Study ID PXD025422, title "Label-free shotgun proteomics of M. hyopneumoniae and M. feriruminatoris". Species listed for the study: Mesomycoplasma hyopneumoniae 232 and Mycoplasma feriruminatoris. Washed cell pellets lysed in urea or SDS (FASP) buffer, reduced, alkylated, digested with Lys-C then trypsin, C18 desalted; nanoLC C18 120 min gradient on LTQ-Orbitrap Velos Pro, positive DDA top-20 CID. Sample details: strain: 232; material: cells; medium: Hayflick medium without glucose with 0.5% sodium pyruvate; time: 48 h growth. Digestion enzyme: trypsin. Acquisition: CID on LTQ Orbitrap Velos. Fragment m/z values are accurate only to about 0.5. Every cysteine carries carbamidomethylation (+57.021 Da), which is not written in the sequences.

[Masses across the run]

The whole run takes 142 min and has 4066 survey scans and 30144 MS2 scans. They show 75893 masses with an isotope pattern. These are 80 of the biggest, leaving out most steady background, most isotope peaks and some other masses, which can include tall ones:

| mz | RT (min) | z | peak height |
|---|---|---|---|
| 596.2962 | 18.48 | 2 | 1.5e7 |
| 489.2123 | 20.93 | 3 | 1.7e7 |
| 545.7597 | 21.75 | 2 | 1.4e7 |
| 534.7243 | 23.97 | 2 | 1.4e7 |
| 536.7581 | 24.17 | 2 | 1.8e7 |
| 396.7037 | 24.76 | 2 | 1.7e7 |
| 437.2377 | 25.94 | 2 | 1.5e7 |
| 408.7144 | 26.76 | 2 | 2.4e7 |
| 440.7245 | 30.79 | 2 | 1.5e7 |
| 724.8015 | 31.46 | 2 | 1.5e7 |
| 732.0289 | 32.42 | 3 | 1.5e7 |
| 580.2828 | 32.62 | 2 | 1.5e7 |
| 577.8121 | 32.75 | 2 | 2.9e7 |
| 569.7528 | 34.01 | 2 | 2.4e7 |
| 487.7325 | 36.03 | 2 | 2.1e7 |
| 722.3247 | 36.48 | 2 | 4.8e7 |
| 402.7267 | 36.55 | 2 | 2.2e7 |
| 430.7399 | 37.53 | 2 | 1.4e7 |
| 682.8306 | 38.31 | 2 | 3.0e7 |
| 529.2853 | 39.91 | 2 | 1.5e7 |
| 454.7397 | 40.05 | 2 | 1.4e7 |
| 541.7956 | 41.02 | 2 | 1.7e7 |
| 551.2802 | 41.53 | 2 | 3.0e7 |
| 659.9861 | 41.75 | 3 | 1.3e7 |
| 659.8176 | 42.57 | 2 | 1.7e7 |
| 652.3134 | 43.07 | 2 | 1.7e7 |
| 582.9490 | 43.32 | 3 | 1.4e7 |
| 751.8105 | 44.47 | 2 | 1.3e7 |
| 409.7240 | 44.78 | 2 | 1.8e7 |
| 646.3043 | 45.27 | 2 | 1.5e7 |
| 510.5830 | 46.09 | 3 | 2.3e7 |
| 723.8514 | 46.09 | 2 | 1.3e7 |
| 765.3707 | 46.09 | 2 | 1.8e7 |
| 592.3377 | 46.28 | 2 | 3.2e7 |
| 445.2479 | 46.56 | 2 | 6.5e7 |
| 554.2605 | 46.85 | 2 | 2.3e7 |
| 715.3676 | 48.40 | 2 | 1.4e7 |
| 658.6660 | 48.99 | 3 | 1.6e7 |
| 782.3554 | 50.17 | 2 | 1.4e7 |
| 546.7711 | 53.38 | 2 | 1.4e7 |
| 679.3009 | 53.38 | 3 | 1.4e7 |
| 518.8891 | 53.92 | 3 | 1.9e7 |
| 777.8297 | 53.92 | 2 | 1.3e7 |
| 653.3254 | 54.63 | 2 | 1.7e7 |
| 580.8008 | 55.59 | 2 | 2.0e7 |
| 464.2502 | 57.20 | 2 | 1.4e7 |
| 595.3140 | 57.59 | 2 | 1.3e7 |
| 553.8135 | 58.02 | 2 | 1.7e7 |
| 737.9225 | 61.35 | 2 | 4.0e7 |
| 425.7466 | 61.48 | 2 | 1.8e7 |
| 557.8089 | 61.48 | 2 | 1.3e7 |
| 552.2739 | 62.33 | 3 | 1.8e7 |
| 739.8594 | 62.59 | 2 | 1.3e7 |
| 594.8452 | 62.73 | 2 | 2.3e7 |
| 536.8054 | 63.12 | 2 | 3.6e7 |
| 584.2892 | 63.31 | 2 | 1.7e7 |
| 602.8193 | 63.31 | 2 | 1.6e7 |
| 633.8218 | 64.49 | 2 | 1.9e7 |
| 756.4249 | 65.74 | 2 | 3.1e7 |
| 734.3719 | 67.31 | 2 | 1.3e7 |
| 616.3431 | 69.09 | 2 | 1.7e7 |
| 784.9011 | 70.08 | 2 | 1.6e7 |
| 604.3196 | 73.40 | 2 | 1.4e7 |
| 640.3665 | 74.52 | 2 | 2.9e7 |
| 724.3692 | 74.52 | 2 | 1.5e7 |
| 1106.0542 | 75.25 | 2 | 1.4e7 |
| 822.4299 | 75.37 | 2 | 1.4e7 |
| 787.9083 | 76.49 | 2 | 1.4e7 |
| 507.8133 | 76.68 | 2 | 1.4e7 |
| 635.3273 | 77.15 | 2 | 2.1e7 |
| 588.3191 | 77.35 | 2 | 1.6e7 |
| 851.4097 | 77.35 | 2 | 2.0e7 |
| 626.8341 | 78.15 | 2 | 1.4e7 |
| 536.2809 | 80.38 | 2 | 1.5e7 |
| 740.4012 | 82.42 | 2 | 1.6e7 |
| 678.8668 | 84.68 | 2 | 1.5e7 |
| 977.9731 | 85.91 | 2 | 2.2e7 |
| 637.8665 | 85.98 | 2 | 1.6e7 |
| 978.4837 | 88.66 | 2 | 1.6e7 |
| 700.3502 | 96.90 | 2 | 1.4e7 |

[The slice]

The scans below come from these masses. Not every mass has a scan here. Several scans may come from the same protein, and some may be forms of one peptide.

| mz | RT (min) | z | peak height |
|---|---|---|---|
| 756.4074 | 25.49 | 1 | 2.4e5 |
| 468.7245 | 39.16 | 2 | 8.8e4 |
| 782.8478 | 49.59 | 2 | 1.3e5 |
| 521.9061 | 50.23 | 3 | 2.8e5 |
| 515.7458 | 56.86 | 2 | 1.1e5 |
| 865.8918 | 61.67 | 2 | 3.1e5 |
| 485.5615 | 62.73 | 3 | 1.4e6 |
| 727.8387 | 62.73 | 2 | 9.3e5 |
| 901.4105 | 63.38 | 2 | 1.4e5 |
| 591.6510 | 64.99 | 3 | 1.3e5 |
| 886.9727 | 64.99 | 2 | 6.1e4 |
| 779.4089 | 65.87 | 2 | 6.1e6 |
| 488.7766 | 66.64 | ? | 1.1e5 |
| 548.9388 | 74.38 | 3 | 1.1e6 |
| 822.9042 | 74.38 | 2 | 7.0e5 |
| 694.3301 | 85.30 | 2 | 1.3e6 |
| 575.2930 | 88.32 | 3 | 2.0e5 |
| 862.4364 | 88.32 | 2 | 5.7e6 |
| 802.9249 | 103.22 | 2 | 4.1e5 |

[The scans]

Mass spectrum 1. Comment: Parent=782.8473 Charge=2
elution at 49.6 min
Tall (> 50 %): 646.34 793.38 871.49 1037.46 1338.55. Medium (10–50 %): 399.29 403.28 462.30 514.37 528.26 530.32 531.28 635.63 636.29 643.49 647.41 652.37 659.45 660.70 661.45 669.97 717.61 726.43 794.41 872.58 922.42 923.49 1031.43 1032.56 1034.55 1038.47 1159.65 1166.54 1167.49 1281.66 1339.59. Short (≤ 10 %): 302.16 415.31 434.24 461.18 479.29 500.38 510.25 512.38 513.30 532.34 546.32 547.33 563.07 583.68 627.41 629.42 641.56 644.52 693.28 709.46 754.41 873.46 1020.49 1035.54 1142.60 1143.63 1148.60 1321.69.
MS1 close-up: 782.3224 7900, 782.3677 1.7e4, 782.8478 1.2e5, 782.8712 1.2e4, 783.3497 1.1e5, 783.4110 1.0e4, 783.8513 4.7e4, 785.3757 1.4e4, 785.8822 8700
Plausible peptides: {"IIGDEN[+0.9840]EFDQNNR": "confident, 99%"}
Source protein: Uncharacterized protein (mhp493, Q600G2, Mesomycoplasma hyopneumoniae)
Annotation: 399.29 [b4], 403.28 [y3], 500.38 [a5], 510.25 [b5-H2O], 514.37 [y4-NH3], 528.26 [b5], 531.28 [y4], 532.34 [y4 13C], 583.68 [y9^2], 641.56 [y10^2], 646.34 [y5], 647.41 [y5 13C], 669.97 [y11^2], 726.43 [y12^2], 754.41 [b7-H2O], 793.38 [y6], 794.41 [y6 13C], 922.42 [y7], 923.49 [y7 13C], 1020.49 [y8-NH3], 1034.55 [b9], 1035.54 [b9 13C], 1037.46 [y8], 1038.47 [y8 13C], 1148.60 [y9-H2O], 1166.54 [y9], 1167.49 [y9 13C], 1281.66 [y10], 1338.55 [y11], 1339.59 [y11 13C]

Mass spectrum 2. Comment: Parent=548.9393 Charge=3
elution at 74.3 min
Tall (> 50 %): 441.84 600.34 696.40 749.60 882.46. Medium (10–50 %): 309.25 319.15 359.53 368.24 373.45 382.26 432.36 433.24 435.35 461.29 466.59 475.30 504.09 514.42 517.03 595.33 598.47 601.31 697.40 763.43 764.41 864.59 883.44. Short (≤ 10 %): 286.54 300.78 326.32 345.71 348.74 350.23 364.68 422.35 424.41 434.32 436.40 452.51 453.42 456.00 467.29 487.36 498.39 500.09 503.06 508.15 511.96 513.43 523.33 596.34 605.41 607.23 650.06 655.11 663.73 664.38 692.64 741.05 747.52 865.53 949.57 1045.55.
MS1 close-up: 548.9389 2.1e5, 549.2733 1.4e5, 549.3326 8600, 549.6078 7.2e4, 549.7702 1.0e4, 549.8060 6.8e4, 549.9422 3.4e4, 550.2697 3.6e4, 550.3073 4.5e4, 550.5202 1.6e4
Plausible peptides: {"TRDNLYWTYLGDK": "confident, 99%"}
Source protein: Uncharacterized protein (mhp493, Q600G2, Mesomycoplasma hyopneumoniae)
Annotation: 300.78 [b5^2], 319.15 [y3], 348.74 [y6^2], 373.45 [b6-H2O^2], 382.26 [b6^2], 432.36 [y4], 441.84 [y7^2], 475.30 [b7^2], 487.36 [b4], 514.42 [y8-H2O^2], 517.03 [b8-H2O^2], 523.33 [y8^2], 595.33 [y5], 596.34 [y5 13C], 598.47 [b9-H2O^2], 600.34 [b5], 601.31 [b5 13C], 607.23 [b9^2], 696.40 [y6], 697.40 [y6 13C], 749.60 [b12^2], 763.43 [b6], 764.41 [b6 13C], 882.46 [y7], 883.44 [y7 13C], 949.57 [b7], 1045.55 [y8]

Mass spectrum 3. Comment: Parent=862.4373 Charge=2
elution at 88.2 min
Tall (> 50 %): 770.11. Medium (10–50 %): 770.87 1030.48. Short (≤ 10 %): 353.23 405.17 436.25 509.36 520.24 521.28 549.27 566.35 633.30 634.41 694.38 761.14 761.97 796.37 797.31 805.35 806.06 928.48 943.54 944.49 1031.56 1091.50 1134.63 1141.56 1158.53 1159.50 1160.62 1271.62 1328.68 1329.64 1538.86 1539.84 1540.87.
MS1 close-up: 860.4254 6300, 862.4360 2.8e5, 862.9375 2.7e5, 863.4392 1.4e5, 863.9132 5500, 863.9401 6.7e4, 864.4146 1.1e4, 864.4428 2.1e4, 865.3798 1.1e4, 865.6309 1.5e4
Plausible peptides: {"NAPLGLQSFYLDTER": "confident, 99%"}
Source protein: Uncharacterized protein (mhp493, Q600G2, Mesomycoplasma hyopneumoniae)
Annotation: 405.17 [y3], 436.25 [b5-NH3], 520.24 [y4], 521.28 [y4 13C], 549.27 [b6-NH3], 566.35 [b6], 633.30 [y5], 634.41 [y5 13C], 694.38 [b7], 770.11 [y13^2], 796.37 [y6], 797.31 [y6 13C], 805.35 [y14^2], 928.48 [b9], 943.54 [y7], 944.49 [y7 13C], 1030.48 [y8], 1031.56 [y8 13C], 1091.50 [b10], 1158.53 [y9], 1159.50 [y9 13C], 1271.62 [y10], 1328.68 [y11], 1329.64 [y11 13C]

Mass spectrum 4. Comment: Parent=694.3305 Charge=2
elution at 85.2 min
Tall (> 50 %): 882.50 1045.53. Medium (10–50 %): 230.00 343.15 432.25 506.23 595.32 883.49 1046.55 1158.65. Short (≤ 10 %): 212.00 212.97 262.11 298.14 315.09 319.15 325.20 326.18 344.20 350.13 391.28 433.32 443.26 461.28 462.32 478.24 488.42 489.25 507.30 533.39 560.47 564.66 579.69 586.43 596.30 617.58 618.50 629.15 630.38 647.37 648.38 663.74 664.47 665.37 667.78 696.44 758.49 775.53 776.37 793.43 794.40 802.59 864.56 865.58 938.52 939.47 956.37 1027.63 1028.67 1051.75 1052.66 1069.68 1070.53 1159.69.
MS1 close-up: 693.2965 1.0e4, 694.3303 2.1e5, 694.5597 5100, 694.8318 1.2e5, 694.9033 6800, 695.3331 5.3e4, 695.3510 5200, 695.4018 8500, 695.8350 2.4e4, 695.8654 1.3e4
Compared with scan 2, this peptide measures about 257.15 Da lighter. The peaks in common include scan 2's y3, y4, y5, y7 and y8. Moved by the same mass: that scan's b4 to 230.00 (b2 here), b5 to 343.15 (b3 here), b6 to 506.23 (b4 here).
Plausible peptides: {"DNLYWTYLGDK": "confident, 99%"}
Source protein: Uncharacterized protein (mhp493, Q600G2, Mesomycoplasma hyopneumoniae)
Annotation: 212.00 [b2-H2O], 230.00 [b2], 315.09 [a3], 319.15 [y3], 325.20 [b3-H2O], 343.15 [b3], 432.25 [y4], 433.32 [y4 13C], 478.24 [a4], 489.25 [b4-NH3], 506.23 [b4], 507.30 [b4 13C], 595.32 [y5], 596.30 [y5 13C], 776.37 [b6-NH3], 793.43 [b6], 794.40 [b6 13C], 864.56 [y7-H2O], 865.58 [y7-H2O 13C], 882.50 [y7], 883.49 [y7 13C], 1027.63 [y8-H2O], 1028.67 [y8-H2O 13C], 1045.53 [y8], 1046.55 [y8 13C], 1069.68 [b8], 1070.53 [b8 13C], 1158.65 [y9], 1159.69 [y9 13C]

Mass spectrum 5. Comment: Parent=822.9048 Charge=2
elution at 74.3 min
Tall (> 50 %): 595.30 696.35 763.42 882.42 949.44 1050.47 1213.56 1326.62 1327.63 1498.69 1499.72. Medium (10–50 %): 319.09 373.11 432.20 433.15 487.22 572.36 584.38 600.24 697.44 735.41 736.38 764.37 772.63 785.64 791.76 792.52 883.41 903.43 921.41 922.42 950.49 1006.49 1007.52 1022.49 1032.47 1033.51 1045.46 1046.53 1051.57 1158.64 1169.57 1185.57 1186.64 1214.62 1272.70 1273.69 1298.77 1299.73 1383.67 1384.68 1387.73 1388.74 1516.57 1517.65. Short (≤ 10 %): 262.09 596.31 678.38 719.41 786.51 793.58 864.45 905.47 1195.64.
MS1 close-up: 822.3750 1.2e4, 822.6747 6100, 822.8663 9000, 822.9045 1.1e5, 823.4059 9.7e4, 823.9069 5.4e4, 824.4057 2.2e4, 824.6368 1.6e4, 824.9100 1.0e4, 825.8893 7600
The same neutral mass as scan 2, in a different charge state and at about the same time. The peaks in common include scan 2's b6, b7, y3, y4, y5, y6, y7 and y8.
Plausible peptides: {"TRDNLYWTYLGDK": "confident, 99%"}
Source protein: Uncharacterized protein (mhp493, Q600G2, Mesomycoplasma hyopneumoniae)
Annotation: 262.09 [y2], 319.09 [y3], 373.11 [b3], 432.20 [y4], 433.15 [y4 13C], 487.22 [b4], 572.36 [a5], 595.30 [y5], 596.31 [y5 13C], 600.24 [b5], 678.38 [y6-H2O], 696.35 [y6], 697.44 [y6 13C], 763.42 [b6], 764.37 [b6 13C], 772.63 [y12^2], 864.45 [y7-H2O], 882.42 [y7], 883.41 [y7 13C], 949.44 [b7], 950.49 [b7 13C], 1022.49 [a8], 1032.47 [b8-H2O], 1045.46 [y8], 1046.53 [y8 13C], 1050.47 [b8], 1051.57 [b8 13C], 1158.64 [y9], 1185.57 [a9], 1213.56 [b9], 1214.62 [b9 13C], 1272.70 [y10], 1273.69 [y10 13C], 1326.62 [b10], 1327.63 [b10 13C], 1383.67 [b11], 1384.68 [b11 13C], 1387.73 [y11], 1388.74 [y11 13C], 1498.69 [b12], 1499.72 [b12 13C]

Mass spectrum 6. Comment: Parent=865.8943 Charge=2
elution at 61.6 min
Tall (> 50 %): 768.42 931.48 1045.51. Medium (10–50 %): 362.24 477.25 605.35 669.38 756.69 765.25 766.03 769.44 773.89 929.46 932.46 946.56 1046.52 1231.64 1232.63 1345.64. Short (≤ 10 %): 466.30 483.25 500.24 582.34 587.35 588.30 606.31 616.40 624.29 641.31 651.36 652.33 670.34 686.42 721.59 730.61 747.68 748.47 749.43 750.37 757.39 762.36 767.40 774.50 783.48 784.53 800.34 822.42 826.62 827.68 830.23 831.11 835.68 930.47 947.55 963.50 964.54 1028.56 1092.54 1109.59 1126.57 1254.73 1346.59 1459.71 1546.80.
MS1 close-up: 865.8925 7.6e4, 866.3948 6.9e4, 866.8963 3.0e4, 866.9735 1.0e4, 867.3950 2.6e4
Plausible peptides: {"ALSNNWNYYQDSGAK": "confident, 99%"}
Source protein: Uncharacterized protein (mhp493, Q600G2, Mesomycoplasma hyopneumoniae)
Annotation: 362.24 [y4], 466.30 [y8^2], 477.25 [y5], 483.25 [b5-NH3], 500.24 [b5], 587.35 [y6-H2O], 588.30 [y6-NH3], 605.35 [y6], 606.31 [y6 13C], 616.40 [y10^2], 669.38 [b6-NH3], 670.34 [b6-NH3 13C], 686.42 [b6], 730.61 [y12^2], 768.42 [y7], 769.44 [y7 13C], 773.89 [y13^2], 783.48 [b7-NH3], 784.53 [b7-NH3 13C], 800.34 [b7], 931.48 [y8], 932.46 [y8 13C], 963.50 [b8], 964.54 [b8 13C], 1028.56 [y9-NH3], 1045.51 [y9], 1046.52 [y9 13C], 1109.59 [b9-NH3], 1126.57 [b9], 1231.64 [y10], 1232.63 [y10 13C], 1254.73 [b10], 1345.64 [y11], 1346.59 [y11 13C], 1459.71 [y12], 1546.80 [y13]

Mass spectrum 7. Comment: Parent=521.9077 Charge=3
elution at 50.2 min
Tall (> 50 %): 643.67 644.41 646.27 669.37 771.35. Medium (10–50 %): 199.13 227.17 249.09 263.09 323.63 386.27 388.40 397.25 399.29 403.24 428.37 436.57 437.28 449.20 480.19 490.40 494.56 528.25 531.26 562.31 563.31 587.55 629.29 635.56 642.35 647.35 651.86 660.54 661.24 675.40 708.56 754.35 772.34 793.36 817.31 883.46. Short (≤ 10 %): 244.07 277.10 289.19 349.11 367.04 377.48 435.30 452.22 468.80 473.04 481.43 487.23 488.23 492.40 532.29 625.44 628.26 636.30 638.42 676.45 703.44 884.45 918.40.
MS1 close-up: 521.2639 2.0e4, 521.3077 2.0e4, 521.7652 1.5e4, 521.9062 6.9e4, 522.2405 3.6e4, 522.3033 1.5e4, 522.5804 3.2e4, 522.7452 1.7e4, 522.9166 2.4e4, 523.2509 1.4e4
Compared with scan 1, the neutral mass is about 0.98 Da lighter. The peaks in common include that scan's b4, b5, y3, y4, y5 and y6.
Plausible peptides: {"IIGDENEFDQNNR": "confident, 99%"}
Source protein: Uncharacterized protein (mhp493, Q600G2, Mesomycoplasma hyopneumoniae)
Annotation: 227.17 [b2], 289.19 [y2], 323.63 [y5^2], 386.27 [b7^2 or y3-NH3], 397.25 [y6^2], 399.29 [b4], 403.24 [y3], 528.25 [b5], 531.26 [y4], 532.29 [y4 13C], 628.26 [y5-H2O], 629.29 [y5-NH3 or b11-H2O^2], 638.42 [b11^2], 642.35 [b6], 646.27 [y5], 647.35 [y5 13C], 669.37 [y11^2], 771.35 [b7], 772.34 [b7 13C], 793.36 [y6], 918.40 [b8]

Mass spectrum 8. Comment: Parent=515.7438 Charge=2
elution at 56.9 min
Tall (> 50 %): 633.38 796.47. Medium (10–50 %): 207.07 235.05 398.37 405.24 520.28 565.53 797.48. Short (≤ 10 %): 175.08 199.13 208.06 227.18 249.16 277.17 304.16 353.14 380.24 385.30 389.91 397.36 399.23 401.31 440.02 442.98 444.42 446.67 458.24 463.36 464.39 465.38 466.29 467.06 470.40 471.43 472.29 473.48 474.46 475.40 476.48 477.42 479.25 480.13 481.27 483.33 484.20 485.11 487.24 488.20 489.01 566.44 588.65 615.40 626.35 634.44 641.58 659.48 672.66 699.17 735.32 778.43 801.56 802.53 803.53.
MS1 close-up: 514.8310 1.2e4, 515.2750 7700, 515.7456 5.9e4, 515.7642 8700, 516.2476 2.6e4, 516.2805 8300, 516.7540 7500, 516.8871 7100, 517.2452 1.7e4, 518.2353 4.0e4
Relative to scan 3, this peptide measures about 693.39 Da lighter. Shared peaks include scan 3's y3, y4, y5 and y6. Shifted by that mass: scan 3's b9 to 235.05 (b2 here), b10 to 398.37 (b3 here).
Plausible peptides: {"SFYLDTER": "confident, 99%"}
Source protein: Uncharacterized protein (mhp493, Q600G2, Mesomycoplasma hyopneumoniae)
Annotation: 175.08 [y1], 207.07 [a2], 235.05 [b2], 380.24 [b3-H2O], 398.37 [b3], 399.23 [b3 13C], 405.24 [y3], 472.29 [y7^2], 483.33 [a4], 520.28 [y4], 615.40 [y5-H2O], 626.35 [b5], 633.38 [y5], 634.44 [y5 13C], 778.43 [y6-H2O], 796.47 [y6], 797.48 [y6 13C]

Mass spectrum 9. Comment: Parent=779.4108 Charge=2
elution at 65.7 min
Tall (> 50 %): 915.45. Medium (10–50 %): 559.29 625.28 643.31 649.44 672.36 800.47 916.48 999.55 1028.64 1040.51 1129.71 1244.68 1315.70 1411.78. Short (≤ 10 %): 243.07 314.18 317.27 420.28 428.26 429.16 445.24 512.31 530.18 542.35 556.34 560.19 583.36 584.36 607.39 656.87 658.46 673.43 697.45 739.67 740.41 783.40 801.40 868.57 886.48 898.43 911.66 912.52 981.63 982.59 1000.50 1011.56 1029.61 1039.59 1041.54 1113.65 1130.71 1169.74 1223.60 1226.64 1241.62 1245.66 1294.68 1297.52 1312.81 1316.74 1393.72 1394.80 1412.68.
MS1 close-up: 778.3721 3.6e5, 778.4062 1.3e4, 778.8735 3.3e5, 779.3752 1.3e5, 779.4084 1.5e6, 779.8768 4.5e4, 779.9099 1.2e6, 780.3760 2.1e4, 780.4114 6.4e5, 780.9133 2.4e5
Plausible peptides: {"LEADTIDQLNQAVK": "confident, 99%"}
Source protein: Uncharacterized protein (mhp493, Q600G2, Mesomycoplasma hyopneumoniae)
Annotation: 243.07 [b2], 314.18 [b3], 317.27 [y3], 428.26 [y4-NH3], 429.16 [b4], 445.24 [y4], 512.31 [b5-H2O], 530.18 [b5], 542.35 [y5-NH3], 559.29 [y5], 560.19 [y5 13C], 625.28 [b6-H2O], 643.31 [b6], 649.44 [y12-H2O^2], 658.46 [y12^2], 672.36 [y6], 673.43 [y6 13C], 740.41 [b7-H2O], 783.40 [y7-NH3], 800.47 [y7], 801.40 [y7 13C], 886.48 [b8], 898.43 [y8-NH3], 915.45 [y8], 916.48 [y8 13C], 981.63 [b9-H2O], 999.55 [b9], 1000.50 [b9 13C], 1011.56 [y9-NH3], 1028.64 [y9], 1029.61 [y9 13C], 1113.65 [b10], 1129.71 [y10], 1130.71 [y10 13C], 1223.60 [b11-H2O], 1226.64 [y11-H2O], 1241.62 [b11], 1244.68 [y11], 1245.66 [y11 13C], 1294.68 [b12-H2O], 1315.70 [y12], 1316.74 [y12 13C], 1393.72 [b13-H2O], 1394.80 [b13-NH3], 1411.78 [b13], 1412.68 [b13 13C]

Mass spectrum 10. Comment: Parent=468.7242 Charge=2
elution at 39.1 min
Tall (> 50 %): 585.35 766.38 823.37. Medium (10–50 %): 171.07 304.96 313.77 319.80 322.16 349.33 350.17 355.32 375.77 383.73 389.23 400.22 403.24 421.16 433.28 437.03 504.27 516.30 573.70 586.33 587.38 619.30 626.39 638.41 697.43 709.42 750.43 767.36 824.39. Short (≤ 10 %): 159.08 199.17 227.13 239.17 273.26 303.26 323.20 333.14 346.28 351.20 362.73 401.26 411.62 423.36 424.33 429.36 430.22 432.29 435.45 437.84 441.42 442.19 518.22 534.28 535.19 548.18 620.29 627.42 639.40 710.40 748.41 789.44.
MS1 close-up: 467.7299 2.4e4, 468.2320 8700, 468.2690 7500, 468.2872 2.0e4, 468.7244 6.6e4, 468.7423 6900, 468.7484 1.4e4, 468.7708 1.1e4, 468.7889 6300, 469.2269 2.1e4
Plausible peptides: {"IGFDDNAGK": "confident, 99%"}
Source protein: Uncharacterized protein (mhp493, Q600G2, Mesomycoplasma hyopneumoniae)
Annotation: 171.07 [b2], 383.73 [y7^2], 389.23 [y4], 403.24 [y8-H2O^2], 433.28 [b4], 504.27 [y5], 548.18 [b5], 619.30 [y6], 620.29 [y6 13C], 748.41 [y7-H2O], 766.38 [y7], 767.36 [y7 13C], 823.37 [y8], 824.39 [y8 13C]

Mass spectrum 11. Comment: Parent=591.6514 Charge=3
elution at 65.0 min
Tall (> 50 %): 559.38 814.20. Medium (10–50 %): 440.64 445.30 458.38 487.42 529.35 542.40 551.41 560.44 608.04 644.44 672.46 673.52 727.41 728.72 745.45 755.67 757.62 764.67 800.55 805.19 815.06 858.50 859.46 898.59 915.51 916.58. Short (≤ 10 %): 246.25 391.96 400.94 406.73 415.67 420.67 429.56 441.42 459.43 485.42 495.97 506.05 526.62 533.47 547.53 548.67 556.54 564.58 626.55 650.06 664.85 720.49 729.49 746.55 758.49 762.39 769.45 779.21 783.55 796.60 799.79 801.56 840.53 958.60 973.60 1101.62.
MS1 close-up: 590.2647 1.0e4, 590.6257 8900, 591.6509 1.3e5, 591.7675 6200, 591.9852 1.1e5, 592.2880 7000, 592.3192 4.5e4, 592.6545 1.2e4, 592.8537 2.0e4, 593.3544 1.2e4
Against scan 9, this peptide measures about 215.13 Da heavier. Shared peaks include that scan's y4, y5, y6, y7 and y8. Shifted by that mass: that scan's b3 to 529.35 (b5 here), b4 to 644.44 (b6 here), b5 to 745.45 (b7 here), b6 to 858.50 (b8 here), b8 to 1101.62 (b10 here).
Plausible peptides: {"SKLEADTIDQLNQAVK": "confident, 99%"}
Source protein: Uncharacterized protein (mhp493, Q600G2, Mesomycoplasma hyopneumoniae)
Annotation: 246.25 [y2], 400.94 [y7^2], 445.30 [y4], 458.38 [y8^2 or b4], 487.42 [b9^2], 529.35 [b5], 542.40 [y5-NH3 or b10-H2O^2], 551.41 [b10^2], 559.38 [y5], 560.44 [y5 13C], 608.04 [b11^2], 644.44 [b6], 664.85 [b12^2], 672.46 [y6], 673.52 [y6 13C], 727.41 [b7-H2O], 728.72 [b13^2], 745.45 [b7], 746.55 [b7 13C], 755.67 [b14-H2O^2], 764.67 [b14^2], 783.55 [y7-NH3], 800.55 [y7], 801.56 [y7 13C], 805.19 [b15-H2O^2], 814.20 [b15^2], 840.53 [b8-H2O], 858.50 [b8], 859.46 [b8 13C], 915.51 [y8], 916.58 [y8 13C], 973.60 [b9], 1101.62 [b10]

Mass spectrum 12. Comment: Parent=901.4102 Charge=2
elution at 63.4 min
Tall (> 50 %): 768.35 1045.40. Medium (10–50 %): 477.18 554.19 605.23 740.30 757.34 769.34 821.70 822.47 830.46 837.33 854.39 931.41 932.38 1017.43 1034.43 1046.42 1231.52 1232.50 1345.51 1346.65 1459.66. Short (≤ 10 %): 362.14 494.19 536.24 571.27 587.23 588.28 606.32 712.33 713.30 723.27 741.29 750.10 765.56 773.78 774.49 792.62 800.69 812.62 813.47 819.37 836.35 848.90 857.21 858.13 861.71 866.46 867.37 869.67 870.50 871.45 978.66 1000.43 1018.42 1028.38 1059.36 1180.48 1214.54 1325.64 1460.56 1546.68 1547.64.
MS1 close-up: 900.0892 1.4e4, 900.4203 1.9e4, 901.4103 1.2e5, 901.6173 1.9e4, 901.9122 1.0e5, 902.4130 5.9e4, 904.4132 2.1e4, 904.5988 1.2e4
Against scan 6, the neutral mass is about 71.03 Da heavier. The peaks in common include scan 6's y7, y8, y9, y10, y11, y12, y13 and y13^2. Shifted by that mass: scan 6's b5 to 571.27 (b6 here), b6 to 757.34 (b7 here), b7 to 871.45 (b8 here), b8 to 1034.43 (b9 here), b10 to 1325.64 (b11 here).
Plausible peptides: {"AALSNNWNYYQDSGAK": "confident, 99%"}
Source protein: Uncharacterized protein (mhp493, Q600G2, Mesomycoplasma hyopneumoniae)
Annotation: 362.14 [y4], 477.18 [y5], 554.19 [b6-NH3], 571.27 [b6], 587.23 [y6-H2O], 588.28 [y6-NH3], 605.23 [y6], 606.32 [y6 13C], 740.30 [b7-NH3], 741.29 [b7-NH3 13C], 757.34 [b7], 768.35 [y7], 769.34 [y7 13C], 773.78 [y13^2], 830.46 [y14^2], 854.39 [b8-NH3], 871.45 [b8], 931.41 [y8], 932.38 [y8 13C], 1017.43 [b9-NH3], 1018.42 [b9-NH3 13C], 1028.38 [y9-NH3], 1034.43 [b9], 1045.40 [y9], 1046.42 [y9 13C], 1180.48 [b10-NH3], 1214.54 [y10-NH3], 1231.52 [y10], 1232.50 [y10 13C], 1325.64 [b11], 1345.51 [y11], 1346.65 [y11 13C], 1459.66 [y12], 1460.56 [y12 13C], 1546.68 [y13], 1547.64 [y13 13C]

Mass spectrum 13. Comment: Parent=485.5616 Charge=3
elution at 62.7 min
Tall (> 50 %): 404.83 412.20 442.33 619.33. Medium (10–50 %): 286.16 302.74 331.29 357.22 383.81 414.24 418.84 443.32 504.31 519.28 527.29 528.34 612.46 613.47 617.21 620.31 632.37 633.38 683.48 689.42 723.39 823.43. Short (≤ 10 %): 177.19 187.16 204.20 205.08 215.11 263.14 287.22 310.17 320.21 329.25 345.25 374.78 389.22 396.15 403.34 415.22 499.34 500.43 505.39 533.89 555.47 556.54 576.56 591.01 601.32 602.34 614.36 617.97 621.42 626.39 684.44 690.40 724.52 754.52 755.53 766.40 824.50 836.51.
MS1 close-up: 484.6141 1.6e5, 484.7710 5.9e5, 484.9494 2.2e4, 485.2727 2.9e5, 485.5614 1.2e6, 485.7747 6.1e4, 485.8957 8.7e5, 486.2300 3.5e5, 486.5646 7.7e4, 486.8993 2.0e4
Relative to scan 10, this peptide measures about 518.23 Da heavier. Shared peaks include scan 10's y4, y5, y6, y7, y7^2 and y8. Moved by the same mass: that scan's b2 to 689.42 (b6 here).
Plausible peptides: {"FHYAIGFDDNAGK": "confident, 99%"}
Source protein: Uncharacterized protein (mhp493, Q600G2, Mesomycoplasma hyopneumoniae)
Annotation: 187.16 [y2-NH3], 204.20 [y2], 310.17 [y6^2], 345.25 [b6^2], 383.81 [y7^2], 389.22 [y4], 412.20 [y8^2], 418.84 [b7^2], 504.31 [y5], 505.39 [y5 13C], 519.28 [b4], 533.89 [b9^2], 601.32 [y6-H2O], 602.34 [y6-NH3], 619.33 [y6], 620.31 [y6 13C], 626.39 [b11^2], 632.37 [b5], 633.38 [b5 13C], 689.42 [b6], 690.40 [b6 13C], 766.40 [y7], 823.43 [y8], 824.50 [y8 13C], 836.51 [b7]

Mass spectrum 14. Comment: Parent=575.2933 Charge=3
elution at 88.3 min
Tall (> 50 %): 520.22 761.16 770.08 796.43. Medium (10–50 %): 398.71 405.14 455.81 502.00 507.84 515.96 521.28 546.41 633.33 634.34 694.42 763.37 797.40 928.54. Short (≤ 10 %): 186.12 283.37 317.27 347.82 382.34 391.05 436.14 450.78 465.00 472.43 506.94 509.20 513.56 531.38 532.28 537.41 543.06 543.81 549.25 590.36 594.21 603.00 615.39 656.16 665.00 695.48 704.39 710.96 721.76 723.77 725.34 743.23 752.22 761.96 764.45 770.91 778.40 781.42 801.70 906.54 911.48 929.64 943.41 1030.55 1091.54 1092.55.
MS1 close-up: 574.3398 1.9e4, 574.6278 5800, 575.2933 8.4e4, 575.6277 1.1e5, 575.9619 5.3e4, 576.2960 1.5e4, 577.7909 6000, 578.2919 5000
Same neutral mass as scan 3, at another charge and at about the same time. Shared peaks include that scan's b10, y3, y4, y5, y6, y7, y8 and y13^2.
Plausible peptides: {"NAPLGLQSFYLDTER": "confident, 99%"}
Source protein: Uncharacterized protein (mhp493, Q600G2, Mesomycoplasma hyopneumoniae)
Annotation: 186.12 [b2], 317.27 [y5^2], 347.82 [b7^2], 398.71 [y6^2], 405.14 [y3], 455.81 [b9-H2O^2], 472.43 [y7^2], 515.96 [y8^2], 520.22 [y4], 521.28 [y4 13C], 546.41 [b10^2], 603.00 [b11^2], 615.39 [y5-H2O], 633.33 [y5], 634.34 [y5 13C], 665.00 [y11^2], 694.42 [b7], 695.48 [b7 13C], 710.96 [b13^2], 761.16 [y13-H2O^2], 763.37 [b8-H2O], 764.45 [b8-H2O 13C], 770.08 [y13^2], 778.40 [y6-H2O], 781.42 [b8], 796.43 [y6], 797.40 [y6 13C], 911.48 [b9-NH3], 928.54 [b9], 929.64 [b9 13C], 943.41 [y7], 1030.55 [y8], 1091.54 [b10], 1092.55 [b10 13C]

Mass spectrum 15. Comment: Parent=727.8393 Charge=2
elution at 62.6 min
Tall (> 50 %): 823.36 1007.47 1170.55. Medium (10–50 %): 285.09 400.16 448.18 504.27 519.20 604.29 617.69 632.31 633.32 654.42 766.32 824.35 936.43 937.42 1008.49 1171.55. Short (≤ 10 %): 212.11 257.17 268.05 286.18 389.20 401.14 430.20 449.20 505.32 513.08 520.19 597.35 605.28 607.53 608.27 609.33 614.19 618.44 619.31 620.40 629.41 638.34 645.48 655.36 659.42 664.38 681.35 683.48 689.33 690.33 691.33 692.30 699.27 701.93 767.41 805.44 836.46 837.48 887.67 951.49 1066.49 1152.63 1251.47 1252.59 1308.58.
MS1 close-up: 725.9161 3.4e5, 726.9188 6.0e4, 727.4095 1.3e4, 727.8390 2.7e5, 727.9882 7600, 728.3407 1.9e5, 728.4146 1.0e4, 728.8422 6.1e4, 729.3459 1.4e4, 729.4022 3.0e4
The same neutral mass as scan 13, in a different charge state and at about the same time. Shared peaks include that scan's b5, b6, b7, y4, y5, y6, y7 and y8.
Plausible peptides: {"FHYAIGFDDNAGK": "confident, 99%"}
Source protein: Uncharacterized protein (mhp493, Q600G2, Mesomycoplasma hyopneumoniae)
Annotation: 268.05 [b2-NH3], 285.09 [b2], 389.20 [y4], 430.20 [b3-H2O], 448.18 [b3], 449.20 [b3 13C], 504.27 [y5], 505.32 [y5 13C], 519.20 [b4], 520.19 [b4 13C], 604.29 [a5], 619.31 [y6], 620.40 [y6 13C], 632.31 [b5], 633.32 [b5 13C], 654.42 [y12^2], 689.33 [b6], 690.33 [b6 13C], 766.32 [y7], 767.41 [y7 13C], 805.44 [y8-H2O], 823.36 [y8], 824.35 [y8 13C], 836.46 [b7], 837.48 [b7 13C], 936.43 [y9], 937.42 [y9 13C], 951.49 [b8], 1007.47 [y10], 1008.49 [y10 13C], 1066.49 [b9], 1170.55 [y11], 1171.55 [y11 13C], 1251.47 [b11], 1252.59 [b11 13C], 1308.58 [b12]

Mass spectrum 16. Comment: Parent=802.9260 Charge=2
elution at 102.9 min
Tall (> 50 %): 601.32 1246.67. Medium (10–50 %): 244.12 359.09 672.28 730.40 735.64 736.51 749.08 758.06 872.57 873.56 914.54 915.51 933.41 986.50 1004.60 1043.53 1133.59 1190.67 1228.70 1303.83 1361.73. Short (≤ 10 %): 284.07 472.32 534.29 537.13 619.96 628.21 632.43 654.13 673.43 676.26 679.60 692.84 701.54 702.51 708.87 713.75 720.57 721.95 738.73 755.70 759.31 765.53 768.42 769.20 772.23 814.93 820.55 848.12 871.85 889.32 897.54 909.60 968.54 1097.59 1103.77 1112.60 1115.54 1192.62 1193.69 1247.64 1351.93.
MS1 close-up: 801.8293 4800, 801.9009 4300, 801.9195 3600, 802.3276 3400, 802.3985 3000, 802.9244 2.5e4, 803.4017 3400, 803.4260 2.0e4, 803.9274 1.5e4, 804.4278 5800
Plausible peptides: {"STIIFEEIAELDPK": "confident, 99%"}
Source protein: Uncharacterized protein (mhp493, Q600G2, Mesomycoplasma hyopneumoniae)
Annotation: 244.12 [y2], 284.07 [b3-H2O], 359.09 [y3], 472.32 [y4], 534.29 [a5], 601.32 [y5], 672.28 [y6], 708.87 [y12^2], 768.42 [y7-NH3], 820.55 [b7], 897.54 [y8-NH3], 914.54 [y8], 933.41 [b8], 986.50 [b9-H2O], 1004.60 [b9], 1043.53 [y9], 1115.54 [b10-H2O], 1133.59 [b10], 1190.67 [y10], 1228.70 [b11-H2O], 1246.67 [b11], 1247.64 [b11 13C], 1303.83 [y11], 1361.73 [b12]

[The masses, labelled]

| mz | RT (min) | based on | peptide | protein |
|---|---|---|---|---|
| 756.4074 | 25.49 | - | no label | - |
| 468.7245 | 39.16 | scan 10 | IGFDDNAGK | mhp493 |
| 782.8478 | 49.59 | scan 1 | IIGDEN[+0.9840]EFDQNNR | mhp493 |
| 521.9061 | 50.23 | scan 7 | IIGDENEFDQNNR | mhp493 |
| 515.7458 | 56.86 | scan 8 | SFYLDTER | mhp493 |
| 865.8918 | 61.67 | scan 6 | ALSNNWNYYQDSGAK | mhp493 |
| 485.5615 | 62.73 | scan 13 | FHYAIGFDDNAGK | mhp493 |
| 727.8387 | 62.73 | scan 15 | FHYAIGFDDNAGK | mhp493 |
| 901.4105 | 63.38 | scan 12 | AALSNNWNYYQDSGAK | mhp493 |
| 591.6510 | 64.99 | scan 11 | SKLEADTIDQLNQAVK | mhp493 |
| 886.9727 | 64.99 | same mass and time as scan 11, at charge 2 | SKLEADTIDQLNQAVK | mhp493 |
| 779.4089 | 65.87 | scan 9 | LEADTIDQLNQAVK | mhp493 |
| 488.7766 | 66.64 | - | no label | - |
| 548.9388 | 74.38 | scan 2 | TRDNLYWTYLGDK | mhp493 |
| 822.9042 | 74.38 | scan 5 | TRDNLYWTYLGDK | mhp493 |
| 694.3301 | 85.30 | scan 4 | DNLYWTYLGDK | mhp493 |
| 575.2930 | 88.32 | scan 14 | NAPLGLQSFYLDTER | mhp493 |
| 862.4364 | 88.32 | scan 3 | NAPLGLQSFYLDTER | mhp493 |
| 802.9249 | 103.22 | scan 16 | STIIFEEIAELDPK | mhp493 |

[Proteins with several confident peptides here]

- Scans 1, 2, 3, 4, 5, 6, 7, 8, 9, 10, 11, 12, 13, 14, 15 and 16: 12 peptides of Uncharacterized protein (mhp493, Q600G2, Mesomycoplasma hyopneumoniae). These scans cover residues 811-823, 840-852, 882-911, 925-937 and 958-988 of its 1879 residues.